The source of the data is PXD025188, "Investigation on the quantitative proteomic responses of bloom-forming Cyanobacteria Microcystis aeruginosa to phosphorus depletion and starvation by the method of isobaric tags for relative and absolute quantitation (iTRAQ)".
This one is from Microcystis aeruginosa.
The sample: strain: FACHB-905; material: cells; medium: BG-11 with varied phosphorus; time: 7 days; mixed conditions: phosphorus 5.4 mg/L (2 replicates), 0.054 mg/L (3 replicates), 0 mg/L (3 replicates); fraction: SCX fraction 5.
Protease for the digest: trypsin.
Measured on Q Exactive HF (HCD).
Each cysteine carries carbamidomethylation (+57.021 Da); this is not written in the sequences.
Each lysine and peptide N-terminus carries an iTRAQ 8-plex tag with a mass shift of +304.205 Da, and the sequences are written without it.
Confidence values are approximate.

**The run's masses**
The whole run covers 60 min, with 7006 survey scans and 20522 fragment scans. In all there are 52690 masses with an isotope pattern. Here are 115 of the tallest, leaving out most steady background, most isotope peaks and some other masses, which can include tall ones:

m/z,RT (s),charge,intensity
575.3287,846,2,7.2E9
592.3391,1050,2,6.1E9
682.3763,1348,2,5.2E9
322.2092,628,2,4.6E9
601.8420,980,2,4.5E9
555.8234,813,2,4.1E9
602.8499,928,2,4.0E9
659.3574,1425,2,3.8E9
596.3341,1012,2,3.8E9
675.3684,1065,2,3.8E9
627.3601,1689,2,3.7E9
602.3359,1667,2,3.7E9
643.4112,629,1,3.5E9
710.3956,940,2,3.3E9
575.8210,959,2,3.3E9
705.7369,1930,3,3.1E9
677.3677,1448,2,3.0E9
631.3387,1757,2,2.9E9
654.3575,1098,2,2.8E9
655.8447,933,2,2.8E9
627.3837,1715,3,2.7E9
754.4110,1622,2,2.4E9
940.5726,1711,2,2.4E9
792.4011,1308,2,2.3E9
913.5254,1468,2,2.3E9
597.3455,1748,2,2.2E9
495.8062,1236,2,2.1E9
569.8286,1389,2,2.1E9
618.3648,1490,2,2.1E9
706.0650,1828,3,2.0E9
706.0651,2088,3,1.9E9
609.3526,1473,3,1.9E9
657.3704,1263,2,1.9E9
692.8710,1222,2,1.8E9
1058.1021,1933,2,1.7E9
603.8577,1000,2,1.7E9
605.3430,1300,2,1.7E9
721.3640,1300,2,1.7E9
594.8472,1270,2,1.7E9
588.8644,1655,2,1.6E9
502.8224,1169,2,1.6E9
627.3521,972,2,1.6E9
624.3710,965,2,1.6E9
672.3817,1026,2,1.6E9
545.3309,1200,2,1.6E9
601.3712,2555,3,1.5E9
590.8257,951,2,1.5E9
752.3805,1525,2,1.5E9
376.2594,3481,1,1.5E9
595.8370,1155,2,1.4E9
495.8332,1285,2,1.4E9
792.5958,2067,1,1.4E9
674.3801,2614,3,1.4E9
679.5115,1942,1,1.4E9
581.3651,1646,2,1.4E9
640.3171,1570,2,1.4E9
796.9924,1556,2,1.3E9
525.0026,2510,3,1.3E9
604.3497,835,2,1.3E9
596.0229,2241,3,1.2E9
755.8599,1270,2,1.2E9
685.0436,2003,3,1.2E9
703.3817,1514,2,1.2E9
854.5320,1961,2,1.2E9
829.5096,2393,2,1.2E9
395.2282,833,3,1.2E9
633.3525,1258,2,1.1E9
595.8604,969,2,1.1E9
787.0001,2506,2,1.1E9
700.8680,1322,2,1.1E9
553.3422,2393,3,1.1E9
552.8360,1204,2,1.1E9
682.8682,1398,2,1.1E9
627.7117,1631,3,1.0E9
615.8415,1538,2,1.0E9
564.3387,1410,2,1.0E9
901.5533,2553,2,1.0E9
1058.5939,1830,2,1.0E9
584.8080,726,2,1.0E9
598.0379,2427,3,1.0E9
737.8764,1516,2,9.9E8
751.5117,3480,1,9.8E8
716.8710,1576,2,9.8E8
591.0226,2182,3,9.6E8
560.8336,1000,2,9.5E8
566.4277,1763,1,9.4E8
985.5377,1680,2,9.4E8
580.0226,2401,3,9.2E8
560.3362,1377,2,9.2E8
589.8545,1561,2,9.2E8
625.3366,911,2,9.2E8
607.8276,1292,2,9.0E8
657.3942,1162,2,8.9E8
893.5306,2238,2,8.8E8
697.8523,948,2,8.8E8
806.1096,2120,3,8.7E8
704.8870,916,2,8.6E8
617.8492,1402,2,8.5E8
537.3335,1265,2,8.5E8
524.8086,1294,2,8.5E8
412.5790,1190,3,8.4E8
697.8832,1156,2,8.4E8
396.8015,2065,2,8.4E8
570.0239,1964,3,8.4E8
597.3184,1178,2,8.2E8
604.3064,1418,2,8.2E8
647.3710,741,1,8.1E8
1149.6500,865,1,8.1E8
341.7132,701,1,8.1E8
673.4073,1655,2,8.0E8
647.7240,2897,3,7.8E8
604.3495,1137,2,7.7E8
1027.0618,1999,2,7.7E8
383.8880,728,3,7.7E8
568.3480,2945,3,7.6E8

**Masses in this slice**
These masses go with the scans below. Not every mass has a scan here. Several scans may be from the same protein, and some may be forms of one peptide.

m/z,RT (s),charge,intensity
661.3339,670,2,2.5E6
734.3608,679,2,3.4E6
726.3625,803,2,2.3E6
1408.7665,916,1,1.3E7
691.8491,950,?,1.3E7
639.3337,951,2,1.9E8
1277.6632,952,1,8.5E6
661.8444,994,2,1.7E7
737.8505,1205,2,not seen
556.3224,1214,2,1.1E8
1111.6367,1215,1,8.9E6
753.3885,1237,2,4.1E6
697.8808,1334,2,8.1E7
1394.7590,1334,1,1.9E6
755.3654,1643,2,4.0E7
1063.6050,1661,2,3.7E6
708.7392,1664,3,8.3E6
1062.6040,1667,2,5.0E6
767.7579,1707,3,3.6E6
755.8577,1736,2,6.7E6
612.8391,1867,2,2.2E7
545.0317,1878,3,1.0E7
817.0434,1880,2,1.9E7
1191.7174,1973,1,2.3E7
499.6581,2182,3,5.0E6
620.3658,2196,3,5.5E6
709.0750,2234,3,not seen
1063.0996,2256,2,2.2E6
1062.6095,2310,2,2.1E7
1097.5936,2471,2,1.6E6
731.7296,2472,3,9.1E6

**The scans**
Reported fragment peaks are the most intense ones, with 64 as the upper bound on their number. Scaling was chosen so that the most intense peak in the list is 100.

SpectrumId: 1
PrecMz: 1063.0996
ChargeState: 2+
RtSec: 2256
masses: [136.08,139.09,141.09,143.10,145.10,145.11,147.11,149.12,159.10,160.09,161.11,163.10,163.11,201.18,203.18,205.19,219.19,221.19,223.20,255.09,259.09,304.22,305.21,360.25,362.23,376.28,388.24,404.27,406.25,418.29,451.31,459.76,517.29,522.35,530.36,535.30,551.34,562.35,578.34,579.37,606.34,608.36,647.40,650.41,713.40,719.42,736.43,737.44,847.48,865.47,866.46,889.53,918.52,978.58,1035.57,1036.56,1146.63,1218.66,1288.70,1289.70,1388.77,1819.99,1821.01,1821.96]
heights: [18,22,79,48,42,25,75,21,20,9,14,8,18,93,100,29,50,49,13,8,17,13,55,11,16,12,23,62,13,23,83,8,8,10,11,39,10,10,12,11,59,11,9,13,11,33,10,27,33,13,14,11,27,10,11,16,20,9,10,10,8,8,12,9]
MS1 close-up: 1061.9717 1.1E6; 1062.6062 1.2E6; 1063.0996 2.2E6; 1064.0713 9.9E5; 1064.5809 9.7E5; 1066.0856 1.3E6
Fragment matches:
b1 406.25
y1 451.31
b2-H2O 517.29
b2 535.30
y2-NH3 562.35
a3 578.34
y2 579.37
b3 606.34
y3 650.41
b4 719.42
y4 737.44
b5 847.48
b6 918.52
y7 978.58
b8 1146.63
b10 1288.70
b10+i 1289.70
y11-NH3 1388.77
Candidate peptides: {"TEALQALDAAVSAQK at M+1": "90%"}
From: Methyl-accepting chemotaxis protein (MAE_08230, B0JQI6)

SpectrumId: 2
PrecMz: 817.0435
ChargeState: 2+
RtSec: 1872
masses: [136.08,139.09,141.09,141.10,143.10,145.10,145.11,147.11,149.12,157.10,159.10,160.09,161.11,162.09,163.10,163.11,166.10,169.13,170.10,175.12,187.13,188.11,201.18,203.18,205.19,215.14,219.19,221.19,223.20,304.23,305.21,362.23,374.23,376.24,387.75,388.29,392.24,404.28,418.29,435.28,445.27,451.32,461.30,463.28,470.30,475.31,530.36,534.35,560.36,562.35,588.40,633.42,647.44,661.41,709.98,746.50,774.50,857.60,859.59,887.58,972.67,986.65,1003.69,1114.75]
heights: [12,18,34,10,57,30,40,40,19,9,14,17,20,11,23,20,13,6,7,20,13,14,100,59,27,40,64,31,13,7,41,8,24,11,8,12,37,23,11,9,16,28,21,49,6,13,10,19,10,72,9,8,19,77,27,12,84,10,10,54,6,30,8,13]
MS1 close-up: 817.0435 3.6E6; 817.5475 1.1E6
Fragment matches:
y2 215.14
whole tag 305.21
b1 392.24
a2 435.28
b2-H2O 445.27
b2 463.28
a3 534.35
b3 562.35
a4 633.42
y3 647.44
b4 661.41
b8^2 709.98
y4 746.50
b5 774.50
y5 859.59
b6 887.58
y6 972.67
b7 986.65
Candidate peptides: {"SAVVLIVKPV": "99%"}
From: Glycogen operon protein GlgX homolog (MAE_35070, B0JMP4)

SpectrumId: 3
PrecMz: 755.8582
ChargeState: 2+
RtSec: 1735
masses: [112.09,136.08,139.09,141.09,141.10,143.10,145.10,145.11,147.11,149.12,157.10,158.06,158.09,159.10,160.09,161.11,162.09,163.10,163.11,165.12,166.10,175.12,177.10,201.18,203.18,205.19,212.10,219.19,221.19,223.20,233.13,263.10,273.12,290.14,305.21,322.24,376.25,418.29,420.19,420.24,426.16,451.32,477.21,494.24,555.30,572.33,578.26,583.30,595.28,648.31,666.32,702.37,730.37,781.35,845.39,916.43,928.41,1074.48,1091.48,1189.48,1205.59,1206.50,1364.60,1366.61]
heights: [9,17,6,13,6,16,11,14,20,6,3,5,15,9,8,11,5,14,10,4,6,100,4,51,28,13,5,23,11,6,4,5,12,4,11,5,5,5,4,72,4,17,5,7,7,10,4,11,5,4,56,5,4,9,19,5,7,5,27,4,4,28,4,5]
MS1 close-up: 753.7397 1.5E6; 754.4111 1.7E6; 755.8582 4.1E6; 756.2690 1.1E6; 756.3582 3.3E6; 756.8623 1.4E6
Fragment matches:
Imm-R-NH3 112.09
Imm-Y 136.08
y1-NH3 158.09
y1 175.12
internal-FN(deam) 263.10
y2-NH3 273.12
y2 290.14
whole tag 305.21
y3-NH3 420.19
b1 420.24
internal-YFN(deam) 426.16
y4-NH3 477.21
y4 494.24
a2 555.30
y5-NH3 578.26
b2 583.30
y5 595.28
y6-H2O 648.31
y6 666.32
a3 702.37
b3 730.37
y7 781.35
b4 845.39
b5 916.43
y8 928.41
b7 1074.48
y9 1091.48
Candidate peptides: {"DYFN(deam)ATGFDR": "99%"}
From: Magnesium protoporphyrin IX methyltransferase (chlM, B0JGU9)

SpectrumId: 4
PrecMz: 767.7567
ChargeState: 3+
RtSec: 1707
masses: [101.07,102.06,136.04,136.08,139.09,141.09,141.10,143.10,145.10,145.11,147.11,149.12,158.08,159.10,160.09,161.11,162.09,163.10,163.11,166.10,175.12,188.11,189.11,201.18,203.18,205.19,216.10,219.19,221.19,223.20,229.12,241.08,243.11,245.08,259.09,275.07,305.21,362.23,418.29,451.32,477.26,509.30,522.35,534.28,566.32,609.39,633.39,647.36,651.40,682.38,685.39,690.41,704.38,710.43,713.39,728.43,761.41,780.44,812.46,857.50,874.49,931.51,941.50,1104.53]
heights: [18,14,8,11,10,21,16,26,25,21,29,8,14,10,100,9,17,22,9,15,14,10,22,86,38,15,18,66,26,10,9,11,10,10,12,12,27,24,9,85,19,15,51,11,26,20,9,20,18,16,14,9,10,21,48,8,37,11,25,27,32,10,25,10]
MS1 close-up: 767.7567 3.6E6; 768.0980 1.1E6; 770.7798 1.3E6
Fragment matches:
Imm-Q 101.07
internal-GGQ 243.11
whole tag 305.21
b1 362.23
y1 451.32
b2 477.26
y2 522.35
b3 534.28
y3 609.39
b4 647.36
b5 704.38
y4 710.43
b6 761.41
y5 857.50
b7 874.49
b8 931.51
Candidate peptides: {"GDGIGGIGGQSQIFTSAK": "99%"}
From: Protein-export membrane protein SecG (secG, B0JLN3)

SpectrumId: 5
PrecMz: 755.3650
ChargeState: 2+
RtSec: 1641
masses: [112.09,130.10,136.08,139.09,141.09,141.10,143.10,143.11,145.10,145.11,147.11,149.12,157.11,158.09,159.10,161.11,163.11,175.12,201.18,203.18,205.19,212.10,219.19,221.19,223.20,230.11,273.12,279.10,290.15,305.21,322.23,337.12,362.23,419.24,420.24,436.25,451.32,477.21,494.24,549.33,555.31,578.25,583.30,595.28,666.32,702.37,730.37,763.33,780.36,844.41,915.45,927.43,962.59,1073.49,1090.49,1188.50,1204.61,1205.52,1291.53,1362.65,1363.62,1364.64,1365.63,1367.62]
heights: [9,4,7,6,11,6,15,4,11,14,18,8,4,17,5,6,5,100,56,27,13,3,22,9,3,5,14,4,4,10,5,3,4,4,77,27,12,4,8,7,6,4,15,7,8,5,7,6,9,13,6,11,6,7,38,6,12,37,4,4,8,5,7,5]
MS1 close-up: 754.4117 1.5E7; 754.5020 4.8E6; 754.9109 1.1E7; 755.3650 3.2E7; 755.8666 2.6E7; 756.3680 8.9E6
Compared with scan 3, this peptide measures about 0.99 Da lighter. Shared peaks include scan 3's b1, b2, b3, y1, y2, y4, y5 and y6. Shifted by that mass: that scan's b4 to 844.41, b5 to 915.45, y7 to 780.36, y8 to 927.43, y9 to 1090.49.
Fragment matches:
Imm-R-NH3 112.09
Imm-Y 136.08
y1-H2O 157.11
y1-NH3 158.09
y1 175.12
internal-ATG-H2O 212.10
internal-ATG 230.11
y2-NH3 273.12
y2 290.15
b1 420.24
y4-NH3 477.21
y4 494.24
a2 555.31
y5-NH3 578.25
b2 583.30
y5 595.28
y6 666.32
a3 702.37
b3 730.37
y7-NH3 763.33
y7 780.36
b4 844.41
b5 915.45
y8 927.43
y9 1090.49
Candidate peptides: {"DYFNATGFDR": "99%"}
From: Magnesium protoporphyrin IX methyltransferase (chlM, B0JGU9)

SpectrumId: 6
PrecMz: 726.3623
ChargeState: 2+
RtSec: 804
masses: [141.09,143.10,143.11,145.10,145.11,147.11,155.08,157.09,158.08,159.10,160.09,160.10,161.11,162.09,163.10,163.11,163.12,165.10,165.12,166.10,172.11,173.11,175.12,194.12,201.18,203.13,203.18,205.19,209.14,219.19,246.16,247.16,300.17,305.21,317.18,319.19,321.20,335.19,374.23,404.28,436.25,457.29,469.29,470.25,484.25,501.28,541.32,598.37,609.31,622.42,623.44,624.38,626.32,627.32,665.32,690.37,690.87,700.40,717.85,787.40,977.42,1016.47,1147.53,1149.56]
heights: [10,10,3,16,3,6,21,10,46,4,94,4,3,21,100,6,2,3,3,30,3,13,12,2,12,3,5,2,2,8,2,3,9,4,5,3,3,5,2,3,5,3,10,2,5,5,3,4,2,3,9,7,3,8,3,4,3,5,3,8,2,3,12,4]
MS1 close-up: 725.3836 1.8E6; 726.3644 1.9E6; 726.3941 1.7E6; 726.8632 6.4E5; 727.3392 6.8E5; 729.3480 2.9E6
Fragment matches:
y1 175.12
whole tag 305.21
b1 436.25
y4-NH3 484.25
y4 501.28
b3 665.32
prec-NH3^2 717.85
y7 787.40
y9 1016.47
b8 1149.56
Candidate peptides: {"MNDNATPTQR": "90%"}
From: Type II toxin-antitoxin system CcdA family antitoxin (MAE_39850, B0JQT8)

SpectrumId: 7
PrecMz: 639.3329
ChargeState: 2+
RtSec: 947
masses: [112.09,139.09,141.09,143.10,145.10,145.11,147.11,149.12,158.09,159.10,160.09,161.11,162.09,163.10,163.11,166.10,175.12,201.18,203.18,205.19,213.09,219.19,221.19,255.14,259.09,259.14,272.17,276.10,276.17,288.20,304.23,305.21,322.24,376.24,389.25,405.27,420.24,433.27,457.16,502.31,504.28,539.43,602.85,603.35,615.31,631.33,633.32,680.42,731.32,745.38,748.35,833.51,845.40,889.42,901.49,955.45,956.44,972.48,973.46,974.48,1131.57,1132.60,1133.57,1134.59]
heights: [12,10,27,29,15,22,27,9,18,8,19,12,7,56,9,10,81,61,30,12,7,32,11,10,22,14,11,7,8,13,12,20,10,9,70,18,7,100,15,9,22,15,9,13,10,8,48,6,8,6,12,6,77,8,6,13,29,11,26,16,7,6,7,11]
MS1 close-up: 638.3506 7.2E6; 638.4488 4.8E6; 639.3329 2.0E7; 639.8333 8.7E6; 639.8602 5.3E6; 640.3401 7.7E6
Fragment matches:
Imm-R-NH3 112.09
y1-NH3 158.09
y1 175.12
y2-NH3 259.14
y2 276.17
y3 389.25
a1 405.27
b1 433.27
internal-PDED 457.16
y4 504.28
y5-H2O 615.31
y5 633.32
y6-NH3 731.32
y6 748.35
y7 845.40
b5 889.42
Candidate peptides: {"QPDEDLTR": "99%"}
From: Type II toxin-antitoxin system CcdA family antitoxin (MAE_39850, B0JQT8)

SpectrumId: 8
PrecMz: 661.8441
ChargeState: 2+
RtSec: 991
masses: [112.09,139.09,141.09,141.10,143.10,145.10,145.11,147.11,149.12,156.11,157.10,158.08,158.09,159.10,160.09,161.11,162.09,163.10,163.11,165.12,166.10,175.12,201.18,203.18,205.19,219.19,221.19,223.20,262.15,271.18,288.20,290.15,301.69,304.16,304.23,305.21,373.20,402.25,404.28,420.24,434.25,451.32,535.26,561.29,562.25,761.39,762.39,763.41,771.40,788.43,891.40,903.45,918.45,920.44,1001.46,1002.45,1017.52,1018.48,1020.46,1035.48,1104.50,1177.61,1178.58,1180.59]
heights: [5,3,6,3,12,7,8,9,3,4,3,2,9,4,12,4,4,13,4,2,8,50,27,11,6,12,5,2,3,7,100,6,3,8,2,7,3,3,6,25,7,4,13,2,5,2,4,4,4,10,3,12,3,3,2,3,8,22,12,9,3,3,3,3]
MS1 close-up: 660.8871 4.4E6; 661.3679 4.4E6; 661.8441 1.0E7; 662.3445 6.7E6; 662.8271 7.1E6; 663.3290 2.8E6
Fragment matches:
Imm-R-NH3 112.09
internal-VG 157.10
y1-NH3 158.09
y1 175.12
y2-NH3 271.18
y2 288.20
whole tag 305.21
b1 420.24
b2 535.26
y5 561.29
b4 762.39
y7-NH3 771.40
y7 788.43
y8 903.45
b6 920.44
b7 1035.48
Candidate peptides: {"N(deam)DQVGTDIR": "99%"}
From: Argininosuccinate lyase (argH, B0JXI2)

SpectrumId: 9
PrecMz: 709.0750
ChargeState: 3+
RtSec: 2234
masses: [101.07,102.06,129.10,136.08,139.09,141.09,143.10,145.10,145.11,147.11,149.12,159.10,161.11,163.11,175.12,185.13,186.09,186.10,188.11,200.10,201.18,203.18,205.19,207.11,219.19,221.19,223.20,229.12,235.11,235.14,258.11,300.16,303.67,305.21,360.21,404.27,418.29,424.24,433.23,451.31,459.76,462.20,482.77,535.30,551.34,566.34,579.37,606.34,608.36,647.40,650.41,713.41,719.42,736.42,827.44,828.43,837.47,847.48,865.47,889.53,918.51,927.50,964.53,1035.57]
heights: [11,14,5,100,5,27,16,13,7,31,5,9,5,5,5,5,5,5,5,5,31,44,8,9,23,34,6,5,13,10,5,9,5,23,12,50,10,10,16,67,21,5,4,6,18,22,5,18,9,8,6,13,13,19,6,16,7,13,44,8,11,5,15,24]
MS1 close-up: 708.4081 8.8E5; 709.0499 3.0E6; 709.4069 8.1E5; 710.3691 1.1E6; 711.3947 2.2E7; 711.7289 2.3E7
Fragment matches:
Imm-Q 101.07
Imm-E 102.06
whole tag 305.21
y4-H2O^2 360.21
y1 451.31
b2 535.30
y2 579.37
b3 606.34
y3 650.41
b4 719.42
b5 847.48
y6-H2O 889.53
b6 918.51
Candidate peptides: {"TEALQALDAAVSAQK at M+1": "90%"}
From: Methyl-accepting chemotaxis protein (MAE_08230, B0JQI6)

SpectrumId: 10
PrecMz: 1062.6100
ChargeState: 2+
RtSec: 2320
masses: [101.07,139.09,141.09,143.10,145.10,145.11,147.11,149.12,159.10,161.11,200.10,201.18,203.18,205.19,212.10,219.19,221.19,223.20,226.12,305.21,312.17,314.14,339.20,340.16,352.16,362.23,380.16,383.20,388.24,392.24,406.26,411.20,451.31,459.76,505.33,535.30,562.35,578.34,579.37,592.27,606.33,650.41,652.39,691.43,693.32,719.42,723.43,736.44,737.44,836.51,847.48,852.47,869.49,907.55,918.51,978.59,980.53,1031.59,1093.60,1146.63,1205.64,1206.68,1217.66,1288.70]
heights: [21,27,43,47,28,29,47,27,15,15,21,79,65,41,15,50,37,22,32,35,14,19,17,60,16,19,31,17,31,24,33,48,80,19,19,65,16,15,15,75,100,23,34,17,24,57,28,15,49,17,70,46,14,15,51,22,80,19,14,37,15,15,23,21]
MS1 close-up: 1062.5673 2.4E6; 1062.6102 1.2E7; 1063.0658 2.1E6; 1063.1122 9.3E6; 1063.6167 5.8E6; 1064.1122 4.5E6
Fragment matches:
Imm-Q 101.07
whole tag 305.21
b1 406.26
y1 451.31
b2 535.30
y2-NH3 562.35
a3 578.34
y2 579.37
b3 606.33
y3 650.41
a4 691.43
b4 719.42
y4 737.44
y5 836.51
b5 847.48
y6 907.55
b6 918.51
y7 978.59
b7 1031.59
y8 1093.60
b8 1146.63
y9 1206.68
b9 1217.66
b10 1288.70
Candidate peptides: {"TEALQALDAAVSAQK": "99%"}
From: Methyl-accepting chemotaxis protein (MAE_08230, B0JQI6)

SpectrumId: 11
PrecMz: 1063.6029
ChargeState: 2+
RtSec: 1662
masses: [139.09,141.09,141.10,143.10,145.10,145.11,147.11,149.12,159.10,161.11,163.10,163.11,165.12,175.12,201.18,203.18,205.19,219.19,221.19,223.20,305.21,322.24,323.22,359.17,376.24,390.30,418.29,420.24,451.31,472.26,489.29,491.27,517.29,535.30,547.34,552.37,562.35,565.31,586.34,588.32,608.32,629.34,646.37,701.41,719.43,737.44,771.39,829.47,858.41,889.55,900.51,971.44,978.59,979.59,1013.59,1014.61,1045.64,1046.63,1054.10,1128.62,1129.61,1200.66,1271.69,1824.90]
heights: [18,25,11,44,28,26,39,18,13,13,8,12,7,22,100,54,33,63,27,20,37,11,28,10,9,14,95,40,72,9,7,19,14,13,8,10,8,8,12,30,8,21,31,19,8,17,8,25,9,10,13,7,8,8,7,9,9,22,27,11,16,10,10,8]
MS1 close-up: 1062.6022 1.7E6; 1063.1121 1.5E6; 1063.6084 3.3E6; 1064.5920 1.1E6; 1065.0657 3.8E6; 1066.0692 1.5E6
Fragment matches:
whole tag 305.21
y1 451.31
b2-H2O 517.29
b2 535.30
y2-NH3 562.35
b3-H2O 588.32
b4-H2O 701.41
b4 719.43
y4 737.44
b5-H2O 829.47
y6-H2O 889.55
b6-H2O 900.51
y7 978.59
y7+i 979.59
b7-H2O 1013.59
prec-NH3^2 1054.10
b8-H2O 1128.62
b8-NH3 1129.61
b9-NH3 1200.66
b10-NH3 1271.69
Candidate peptides: {"TEALQALDAAVSAQK at M+2": "50%", "ETALQALDAAVSAQK at M+2": "5%"}
Two adjacent residues could be the other way round.
From: Methyl-accepting chemotaxis protein (MAE_08230, B0JQI6), if the peptide is right

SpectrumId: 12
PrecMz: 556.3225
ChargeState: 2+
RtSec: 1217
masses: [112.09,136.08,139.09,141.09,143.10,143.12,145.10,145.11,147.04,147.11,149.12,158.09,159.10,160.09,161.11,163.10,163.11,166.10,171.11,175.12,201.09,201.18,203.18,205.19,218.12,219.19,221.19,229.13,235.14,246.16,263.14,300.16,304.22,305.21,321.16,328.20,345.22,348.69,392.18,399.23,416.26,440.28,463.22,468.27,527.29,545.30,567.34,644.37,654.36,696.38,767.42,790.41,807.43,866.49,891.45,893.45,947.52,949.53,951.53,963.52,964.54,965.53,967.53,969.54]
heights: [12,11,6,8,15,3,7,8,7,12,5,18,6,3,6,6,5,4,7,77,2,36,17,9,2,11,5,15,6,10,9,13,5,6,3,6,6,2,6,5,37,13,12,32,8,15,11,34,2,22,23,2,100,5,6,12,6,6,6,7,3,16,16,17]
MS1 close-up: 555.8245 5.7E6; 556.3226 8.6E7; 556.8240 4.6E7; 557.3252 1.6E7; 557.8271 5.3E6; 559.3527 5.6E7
Fragment matches:
Imm-R-NH3 112.09
Imm-Y 136.08
internal-AV-CO 143.12
y1-NH3 158.09
internal-AV 171.11
y1 175.12
internal-EA 201.09
y2-NH3 229.13
y2 246.16
internal-VEA 300.16
y3-NH3 328.20
y3 345.22
y4-NH3 399.23
y4 416.26
a1 440.28
b1 468.27
y5-H2O 527.29
y5 545.30
b2 567.34
y6 644.37
b3 696.38
b4 767.42
b5 866.49
Candidate peptides: {"YVEAVAR": "99%"}
From: UDP-glucose 6-dehydrogenase (MAE_18150, B0JWF7)

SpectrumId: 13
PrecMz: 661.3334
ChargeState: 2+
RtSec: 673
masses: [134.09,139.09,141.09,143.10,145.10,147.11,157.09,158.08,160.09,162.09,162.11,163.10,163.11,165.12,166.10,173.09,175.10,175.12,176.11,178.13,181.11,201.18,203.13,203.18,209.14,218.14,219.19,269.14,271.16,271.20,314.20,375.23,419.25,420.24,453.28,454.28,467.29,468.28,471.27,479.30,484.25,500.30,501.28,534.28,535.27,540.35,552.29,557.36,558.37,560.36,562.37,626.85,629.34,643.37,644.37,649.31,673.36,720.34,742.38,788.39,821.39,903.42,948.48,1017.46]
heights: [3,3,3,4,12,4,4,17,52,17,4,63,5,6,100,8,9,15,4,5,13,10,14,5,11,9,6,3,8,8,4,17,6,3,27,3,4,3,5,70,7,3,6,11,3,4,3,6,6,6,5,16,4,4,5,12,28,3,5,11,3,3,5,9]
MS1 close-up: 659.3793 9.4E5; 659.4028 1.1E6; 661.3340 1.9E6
Fragment matches:
y1 175.12
b1 419.25
y4-NH3 484.25
y4 501.28
b2 534.28
b3 649.31
y6 673.36
b4 720.34
y7 788.39
b5 821.39
y8 903.42
Candidate peptides: {"NDN(deam)ATPTQR": "80%"}
From: Type II toxin-antitoxin system CcdA family antitoxin (MAE_39850, B0JQT8), if the peptide is right

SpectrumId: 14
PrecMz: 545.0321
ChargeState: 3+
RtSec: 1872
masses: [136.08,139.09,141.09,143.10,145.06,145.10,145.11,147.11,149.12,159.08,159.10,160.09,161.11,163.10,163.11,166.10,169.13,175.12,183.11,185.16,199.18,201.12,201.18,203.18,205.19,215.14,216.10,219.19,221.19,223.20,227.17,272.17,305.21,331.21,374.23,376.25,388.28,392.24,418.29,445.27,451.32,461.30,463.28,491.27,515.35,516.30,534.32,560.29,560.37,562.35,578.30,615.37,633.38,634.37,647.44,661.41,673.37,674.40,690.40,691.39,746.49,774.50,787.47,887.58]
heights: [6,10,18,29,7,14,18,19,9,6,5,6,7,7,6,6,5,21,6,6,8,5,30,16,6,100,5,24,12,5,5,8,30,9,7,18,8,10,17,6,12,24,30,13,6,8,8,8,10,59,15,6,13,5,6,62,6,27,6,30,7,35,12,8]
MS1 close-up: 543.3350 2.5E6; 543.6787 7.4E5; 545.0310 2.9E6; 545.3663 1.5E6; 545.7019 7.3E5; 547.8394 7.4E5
The same neutral mass as scan 2, in a different charge state and at about the same time. Shared peaks include scan 2's b2, b3, b4, b5, b6, y2, y3 and y4.
Fragment matches:
y2 215.14
whole tag 305.21
b1 392.24
b2-H2O 445.27
b2 463.28
b3 562.35
y3 647.44
b4 661.41
y4 746.49
b5 774.50
b6 887.58
Candidate peptides: {"SAVVLIVKPV": "99%"}
From: Glycogen operon protein GlgX homolog (MAE_35070, B0JMP4)

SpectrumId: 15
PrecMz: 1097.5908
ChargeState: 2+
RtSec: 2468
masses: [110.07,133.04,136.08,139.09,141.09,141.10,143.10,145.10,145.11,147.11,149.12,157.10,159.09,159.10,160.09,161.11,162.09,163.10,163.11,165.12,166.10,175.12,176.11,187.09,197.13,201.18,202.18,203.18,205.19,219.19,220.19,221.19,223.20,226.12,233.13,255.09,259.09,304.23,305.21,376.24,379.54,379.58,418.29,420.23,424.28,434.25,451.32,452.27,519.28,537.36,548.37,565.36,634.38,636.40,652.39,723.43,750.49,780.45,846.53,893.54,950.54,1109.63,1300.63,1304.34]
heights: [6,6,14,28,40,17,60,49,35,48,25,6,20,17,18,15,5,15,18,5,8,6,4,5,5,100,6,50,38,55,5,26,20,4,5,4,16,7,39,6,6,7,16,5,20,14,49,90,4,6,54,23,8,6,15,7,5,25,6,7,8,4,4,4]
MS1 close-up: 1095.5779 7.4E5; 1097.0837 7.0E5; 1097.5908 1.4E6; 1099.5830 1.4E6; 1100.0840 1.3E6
Fragment matches:
Imm-C(cam) 133.04
Imm-W 159.09
whole tag 305.21
a1 424.28
y1 451.32
b1 452.27
a2 537.36
y2 548.37
b2 565.36
b3-H2O 634.38
b3 652.39
b4 723.43
b5 780.45
b6 893.54
Candidate peptides: {"FLSAGIGWGGSCFPK at M+2": "99%"}
From: UDP-glucose 6-dehydrogenase (MAE_18150, B0JWF7)

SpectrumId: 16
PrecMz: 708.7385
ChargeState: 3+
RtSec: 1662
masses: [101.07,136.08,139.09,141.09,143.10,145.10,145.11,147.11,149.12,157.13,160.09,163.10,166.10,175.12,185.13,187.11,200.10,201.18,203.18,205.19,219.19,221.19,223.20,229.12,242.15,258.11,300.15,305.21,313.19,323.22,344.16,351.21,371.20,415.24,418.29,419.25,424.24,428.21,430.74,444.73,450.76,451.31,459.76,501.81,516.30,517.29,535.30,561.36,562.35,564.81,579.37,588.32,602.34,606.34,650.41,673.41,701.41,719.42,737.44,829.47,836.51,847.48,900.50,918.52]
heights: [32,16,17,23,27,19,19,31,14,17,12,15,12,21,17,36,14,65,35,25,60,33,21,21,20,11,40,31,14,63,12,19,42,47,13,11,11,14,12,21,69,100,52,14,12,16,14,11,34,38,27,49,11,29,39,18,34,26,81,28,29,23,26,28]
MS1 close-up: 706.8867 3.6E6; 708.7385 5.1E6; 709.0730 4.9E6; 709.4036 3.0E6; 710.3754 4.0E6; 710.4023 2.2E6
Same neutral mass as scan 10, in a different charge state, but 11 min earlier. Shared peaks include scan 10's b4, b5, b6, y1, y2, y3, y4 and y5.
Fragment matches:
Imm-Q 101.07
internal-AAV 242.15
internal-DAA 258.11
internal-ALD 300.15
whole tag 305.21
internal-ALQ 313.19
internal-QALD 428.21
y1 451.31
b2-H2O 517.29
b2 535.30
y2-H2O 561.36
y2-NH3 562.35
y2 579.37
b3-H2O 588.32
b3 606.34
y3 650.41
b4-H2O 701.41
b4 719.42
y4 737.44
b5-H2O 829.47
y5 836.51
b5 847.48
b6-H2O 900.50
b6 918.52
Candidate peptides: {"TEALQALDAAVSAQK": "90%", "ETALQALDAAVSAQK": "10%"}
Two adjacent residues could be the other way round.
From: Methyl-accepting chemotaxis protein (MAE_08230, B0JQI6)

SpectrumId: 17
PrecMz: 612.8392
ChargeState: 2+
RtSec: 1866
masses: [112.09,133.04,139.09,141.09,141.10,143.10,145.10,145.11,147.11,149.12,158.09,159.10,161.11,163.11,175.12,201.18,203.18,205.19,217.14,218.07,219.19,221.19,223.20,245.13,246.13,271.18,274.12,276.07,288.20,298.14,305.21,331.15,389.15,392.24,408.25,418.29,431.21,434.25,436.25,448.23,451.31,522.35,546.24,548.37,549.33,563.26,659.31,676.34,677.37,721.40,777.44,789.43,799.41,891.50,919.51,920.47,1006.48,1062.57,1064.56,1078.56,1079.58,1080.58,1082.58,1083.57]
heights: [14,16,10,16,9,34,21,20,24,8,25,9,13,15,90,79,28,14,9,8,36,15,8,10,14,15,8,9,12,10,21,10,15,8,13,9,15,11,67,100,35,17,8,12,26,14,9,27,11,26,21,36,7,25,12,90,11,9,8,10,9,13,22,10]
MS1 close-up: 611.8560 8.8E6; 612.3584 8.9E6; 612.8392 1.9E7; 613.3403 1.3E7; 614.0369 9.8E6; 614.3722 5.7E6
Fragment matches:
Imm-R-NH3 112.09
Imm-C(cam) 133.04
y1-NH3 158.09
y1 175.12
y2-NH3 271.18
y2 288.20
internal-LDC 389.15
y3-NH3 431.21
b1 436.25
y3 448.23
y4-NH3 546.24
b2 549.33
y4 563.26
y5-NH3 659.31
y5 676.34
b4 777.44
y6 789.43
Candidate peptides: {"MILDCLR": "99%"}
From: Glycogen operon protein GlgX homolog (MAE_35070, B0JMP4)

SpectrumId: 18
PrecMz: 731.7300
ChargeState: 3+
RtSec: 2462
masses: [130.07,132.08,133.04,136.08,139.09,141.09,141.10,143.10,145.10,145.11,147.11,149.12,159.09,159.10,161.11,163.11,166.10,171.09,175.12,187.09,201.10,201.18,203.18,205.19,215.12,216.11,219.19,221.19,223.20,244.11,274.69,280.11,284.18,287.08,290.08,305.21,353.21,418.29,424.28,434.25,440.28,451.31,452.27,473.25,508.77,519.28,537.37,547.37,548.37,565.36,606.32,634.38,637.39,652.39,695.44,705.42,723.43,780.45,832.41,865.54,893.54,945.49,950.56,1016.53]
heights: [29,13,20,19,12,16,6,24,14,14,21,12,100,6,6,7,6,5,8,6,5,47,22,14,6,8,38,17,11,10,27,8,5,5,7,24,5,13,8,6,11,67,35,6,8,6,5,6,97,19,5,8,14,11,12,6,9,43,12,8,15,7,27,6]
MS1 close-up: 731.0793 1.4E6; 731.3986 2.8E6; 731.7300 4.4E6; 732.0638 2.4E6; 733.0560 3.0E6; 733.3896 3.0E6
Fragment matches:
Imm-C(cam) 133.04
Imm-W 159.09
internal-GW-CO 216.11
internal-GW 244.11
y2^2 274.69
whole tag 305.21
a1 424.28
y1 451.31
a2 537.37
y2 548.37
b2 565.36
b3-H2O 634.38
b3 652.39
y3 695.44
b4-H2O 705.42
b4 723.43
b5 780.45
a6 865.54
b6 893.54
b7 950.56
Candidate peptides: {"FLSAGIGWGGSCFPK at M+1": "99%"}
From: UDP-glucose 6-dehydrogenase (MAE_18150, B0JWF7)

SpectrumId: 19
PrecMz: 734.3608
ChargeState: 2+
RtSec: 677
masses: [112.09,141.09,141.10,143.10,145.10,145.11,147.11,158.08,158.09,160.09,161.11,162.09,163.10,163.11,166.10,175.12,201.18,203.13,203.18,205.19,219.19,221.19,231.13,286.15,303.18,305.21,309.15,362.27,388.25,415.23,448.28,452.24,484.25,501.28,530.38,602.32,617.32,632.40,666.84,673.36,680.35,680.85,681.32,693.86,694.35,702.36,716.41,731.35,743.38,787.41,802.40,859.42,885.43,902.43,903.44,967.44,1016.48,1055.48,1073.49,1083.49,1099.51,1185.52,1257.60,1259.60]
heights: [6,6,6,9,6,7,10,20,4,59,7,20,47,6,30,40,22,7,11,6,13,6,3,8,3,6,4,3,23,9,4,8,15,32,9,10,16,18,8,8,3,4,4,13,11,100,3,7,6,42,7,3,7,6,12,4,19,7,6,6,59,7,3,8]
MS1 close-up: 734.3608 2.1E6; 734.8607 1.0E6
Relative to scan 6, this peptide measures about 16.00 Da heavier. Shared peaks include scan 6's y1, y4, y7 and y9. Moved by the same mass: scan 6's b1 to 452.24, b3 to 681.32.
Fragment matches:
Imm-R-NH3 112.09
y1-NH3 158.09
y1 175.12
y2-NH3 286.15
y2 303.18
b1 452.24
y4-NH3 484.25
y4 501.28
y5 602.32
b3-CH4SO 617.32
y6 673.36
b3 681.32
prec-CH4SO^2 702.36
y7 787.41
b5-CH4SO 802.40
y8 902.43
b6-CH4SO 903.44
b6 967.44
y9 1016.48
Candidate peptides: {"M(ox)NDNATPTQR": "99%"}
From: Type II toxin-antitoxin system CcdA family antitoxin (MAE_39850, B0JQT8)

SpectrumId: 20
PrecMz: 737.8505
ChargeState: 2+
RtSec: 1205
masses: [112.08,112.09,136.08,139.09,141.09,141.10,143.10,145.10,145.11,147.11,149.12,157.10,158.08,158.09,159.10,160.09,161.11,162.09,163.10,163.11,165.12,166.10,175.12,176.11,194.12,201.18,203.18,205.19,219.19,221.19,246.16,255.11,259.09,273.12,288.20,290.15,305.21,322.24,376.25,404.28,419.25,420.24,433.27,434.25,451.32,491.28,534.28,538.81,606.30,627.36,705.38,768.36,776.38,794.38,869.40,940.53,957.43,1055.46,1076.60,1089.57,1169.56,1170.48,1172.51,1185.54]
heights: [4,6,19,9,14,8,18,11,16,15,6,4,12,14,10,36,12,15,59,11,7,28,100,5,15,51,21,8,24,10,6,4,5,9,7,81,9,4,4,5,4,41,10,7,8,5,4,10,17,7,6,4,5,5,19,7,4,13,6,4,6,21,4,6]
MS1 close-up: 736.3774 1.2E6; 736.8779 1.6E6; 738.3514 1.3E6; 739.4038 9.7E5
Fragment matches:
Imm-R-NH3 112.09
Imm-Y 136.08
y1-NH3 158.09
y1 175.12
y2-NH3 273.12
y2 290.15
b1 420.24
b2 491.28
b3 606.30
y6 768.36
b5-H2O 776.38
b5 794.38
y7 869.40
b6 957.43
y9 1055.46
b8 1185.54
Candidate peptides: {"DADTSYLDDR": "99%"}
From: Methyl-accepting chemotaxis protein (MAE_08230, B0JQI6)

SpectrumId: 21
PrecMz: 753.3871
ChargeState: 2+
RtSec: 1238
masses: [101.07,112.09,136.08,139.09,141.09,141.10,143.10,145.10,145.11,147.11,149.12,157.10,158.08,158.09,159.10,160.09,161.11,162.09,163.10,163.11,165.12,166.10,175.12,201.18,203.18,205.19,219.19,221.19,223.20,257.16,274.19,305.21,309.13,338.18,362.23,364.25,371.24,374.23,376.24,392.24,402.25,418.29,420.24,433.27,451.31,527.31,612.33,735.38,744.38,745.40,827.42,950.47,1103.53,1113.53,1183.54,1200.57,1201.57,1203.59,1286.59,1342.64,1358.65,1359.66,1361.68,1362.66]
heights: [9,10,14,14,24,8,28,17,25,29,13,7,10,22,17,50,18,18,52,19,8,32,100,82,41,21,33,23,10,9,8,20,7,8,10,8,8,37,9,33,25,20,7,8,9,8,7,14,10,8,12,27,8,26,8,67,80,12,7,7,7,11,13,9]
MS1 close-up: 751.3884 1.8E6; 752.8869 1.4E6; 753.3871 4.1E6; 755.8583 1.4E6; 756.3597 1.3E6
Fragment matches:
Imm-R-NH3 112.09
Imm-Y 136.08
y1-NH3 158.09
y1 175.12
y2-NH3 257.16
y2 274.19
a1 364.25
b1 392.24
a2 527.31
b3 612.33
prec-H2O^2 744.38
b6 827.42
b8 1103.53
Candidate peptides: {"SYGGTGFEEVR": "90%"}
From: Argininosuccinate lyase (argH, B0JXI2)

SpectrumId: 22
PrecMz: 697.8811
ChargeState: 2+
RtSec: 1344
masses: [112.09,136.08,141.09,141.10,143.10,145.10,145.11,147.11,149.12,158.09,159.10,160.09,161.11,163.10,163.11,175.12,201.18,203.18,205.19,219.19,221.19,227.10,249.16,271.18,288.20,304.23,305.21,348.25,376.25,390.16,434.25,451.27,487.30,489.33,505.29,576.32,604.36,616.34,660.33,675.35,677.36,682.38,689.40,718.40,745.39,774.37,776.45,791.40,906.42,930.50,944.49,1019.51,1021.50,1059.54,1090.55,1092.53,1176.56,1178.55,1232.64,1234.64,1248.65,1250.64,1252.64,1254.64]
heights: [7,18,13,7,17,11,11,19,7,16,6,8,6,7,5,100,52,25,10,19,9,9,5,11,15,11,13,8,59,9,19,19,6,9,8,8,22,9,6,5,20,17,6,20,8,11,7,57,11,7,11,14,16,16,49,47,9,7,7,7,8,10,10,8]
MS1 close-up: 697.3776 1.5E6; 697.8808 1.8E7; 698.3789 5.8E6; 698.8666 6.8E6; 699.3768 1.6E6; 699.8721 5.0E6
Fragment matches:
Imm-R-NH3 112.09
Imm-Y 136.08
y1-NH3 158.09
y1 175.12
internal-PE 227.10
y2-NH3 271.18
y2 288.20
whole tag 305.21
a1 348.25
b1 376.25
internal-PEY 390.16
y3 451.27
b2 489.33
b3 604.36
y5-NH3 660.33
y5 677.36
b4 718.40
y6-NH3 774.37
y6 791.40
y7 906.42
b6 944.49
y8 1019.51
b7-NH3 1090.55
Candidate peptides: {"ALDNPEYIR": "99%"}
From: Citrate synthase (MAE_05230, B0JP34)

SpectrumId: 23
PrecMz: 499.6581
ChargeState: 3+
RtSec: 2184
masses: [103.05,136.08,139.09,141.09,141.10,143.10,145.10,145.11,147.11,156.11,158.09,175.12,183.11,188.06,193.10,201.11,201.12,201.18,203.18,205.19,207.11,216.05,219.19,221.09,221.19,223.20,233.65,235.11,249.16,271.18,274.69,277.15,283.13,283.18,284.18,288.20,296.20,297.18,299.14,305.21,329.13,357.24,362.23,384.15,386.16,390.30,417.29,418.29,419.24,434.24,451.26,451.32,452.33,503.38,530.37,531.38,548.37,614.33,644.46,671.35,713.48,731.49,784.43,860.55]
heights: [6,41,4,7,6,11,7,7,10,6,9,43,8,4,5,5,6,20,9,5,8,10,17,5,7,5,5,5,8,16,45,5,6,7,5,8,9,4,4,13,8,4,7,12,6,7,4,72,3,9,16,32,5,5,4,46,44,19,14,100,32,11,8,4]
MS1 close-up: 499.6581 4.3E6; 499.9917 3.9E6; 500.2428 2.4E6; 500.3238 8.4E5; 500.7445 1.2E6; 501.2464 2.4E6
Fragment matches:
y2^2 274.69
whole tag 305.21
a1 390.30
b1 418.29
y1 451.32
a2 503.38
b2 531.38
y2 548.37
b3 644.46
b4-H2O 713.48
b4 731.49
b5-H2O 860.55
Candidate peptides: {"LILSFAPK": "99%"}
From: Magnesium protoporphyrin IX methyltransferase (chlM, B0JGU9)

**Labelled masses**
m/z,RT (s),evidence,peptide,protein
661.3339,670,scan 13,NDN(deam)ATPTQR (uncertain),"Type II toxin-antitoxin system CcdA family antitoxin (B0JQT8), if the peptide is right"
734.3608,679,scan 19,M(ox)NDNATPTQR,Type II toxin-antitoxin system CcdA family antitoxin (B0JQT8)
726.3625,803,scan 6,MNDNATPTQR,Type II toxin-antitoxin system CcdA family antitoxin (B0JQT8)
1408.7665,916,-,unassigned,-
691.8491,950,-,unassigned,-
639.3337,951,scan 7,QPDEDLTR,Type II toxin-antitoxin system CcdA family antitoxin (B0JQT8)
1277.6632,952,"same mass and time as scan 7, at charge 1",QPDEDLTR,Type II toxin-antitoxin system CcdA family antitoxin (B0JQT8)
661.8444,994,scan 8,N(deam)DQVGTDIR,argH
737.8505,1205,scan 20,DADTSYLDDR,Methyl-accepting chemotaxis protein (B0JQI6)
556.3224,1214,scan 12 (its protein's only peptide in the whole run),YVEAVAR,UDP-glucose 6-dehydrogenase (B0JWF7) (rests on one peptide)
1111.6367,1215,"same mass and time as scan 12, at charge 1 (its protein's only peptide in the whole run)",YVEAVAR,UDP-glucose 6-dehydrogenase (B0JWF7) (rests on one peptide)
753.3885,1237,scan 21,SYGGTGFEEVR,argH
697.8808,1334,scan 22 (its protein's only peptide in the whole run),ALDNPEYIR,Citrate synthase (B0JP34) (rests on one peptide)
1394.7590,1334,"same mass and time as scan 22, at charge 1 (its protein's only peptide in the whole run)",ALDNPEYIR,Citrate synthase (B0JP34) (rests on one peptide)
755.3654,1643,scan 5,DYFNATGFDR,chlM
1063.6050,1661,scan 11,TEALQALDAAVSAQK at M+2 (uncertain),"Methyl-accepting chemotaxis protein (B0JQI6), if the peptide is right"
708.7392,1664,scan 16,TEALQALDAAVSAQK,Methyl-accepting chemotaxis protein (B0JQI6)
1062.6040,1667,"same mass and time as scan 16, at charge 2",TEALQALDAAVSAQK,Methyl-accepting chemotaxis protein (B0JQI6)
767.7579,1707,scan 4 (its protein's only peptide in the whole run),GDGIGGIGGQSQIFTSAK,secG (rests on one peptide)
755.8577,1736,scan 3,DYFN(deam)ATGFDR,chlM
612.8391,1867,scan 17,MILDCLR,Glycogen operon protein GlgX homolog (B0JMP4)
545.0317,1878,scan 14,SAVVLIVKPV,Glycogen operon protein GlgX homolog (B0JMP4)
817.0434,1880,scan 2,SAVVLIVKPV,Glycogen operon protein GlgX homolog (B0JMP4)
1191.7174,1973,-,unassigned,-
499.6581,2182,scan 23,LILSFAPK,chlM
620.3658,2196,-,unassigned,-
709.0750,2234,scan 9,TEALQALDAAVSAQK at M+1,Methyl-accepting chemotaxis protein (B0JQI6)
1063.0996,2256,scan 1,TEALQALDAAVSAQK at M+1,Methyl-accepting chemotaxis protein (B0JQI6)
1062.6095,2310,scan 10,TEALQALDAAVSAQK,Methyl-accepting chemotaxis protein (B0JQI6)
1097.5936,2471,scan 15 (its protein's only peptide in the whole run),FLSAGIGWGGSCFPK at M+2,UDP-glucose 6-dehydrogenase (B0JWF7) (rests on one peptide)
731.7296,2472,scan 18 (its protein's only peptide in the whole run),FLSAGIGWGGSCFPK at M+1,UDP-glucose 6-dehydrogenase (B0JWF7) (rests on one peptide)

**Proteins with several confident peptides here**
- Scans 1, 9, 10, 16 and 20: 2 peptides of Methyl-accepting chemotaxis protein (MAE_08230, B0JQI6). These scans cover residues 169-178 and 257-271 of its 359 residues. Scan 11 may belong here too.
- Scans 2, 14 and 17: 2 peptides of Glycogen operon protein GlgX homolog (MAE_35070, B0JMP4). These scans cover residues 320-326 and 683-692 of its 692 residues.
- Scans 3, 5 and 23: 2 peptides of Magnesium protoporphyrin IX methyltransferase (chlM, B0JGU9). These scans cover residues 13-22 and 159-166 of its 230 residues.
- Scans 6, 7 and 19: 2 peptides of Type II toxin-antitoxin system CcdA family antitoxin (MAE_39850, B0JQT8). These scans cover residues 1-10 and 53-60 of its 76 residues. Scan 13 may belong here too.
- Scans 8 and 21: 2 peptides of Argininosuccinate lyase (argH, B0JXI2). These scans cover residues 112-120 and 439-449 of its 466 residues.
- Scans 12, 15 and 18: 2 peptides of UDP-glucose 6-dehydrogenase (MAE_18150, B0JWF7). These scans cover residues 98-104 and 280-294 of its 461 residues.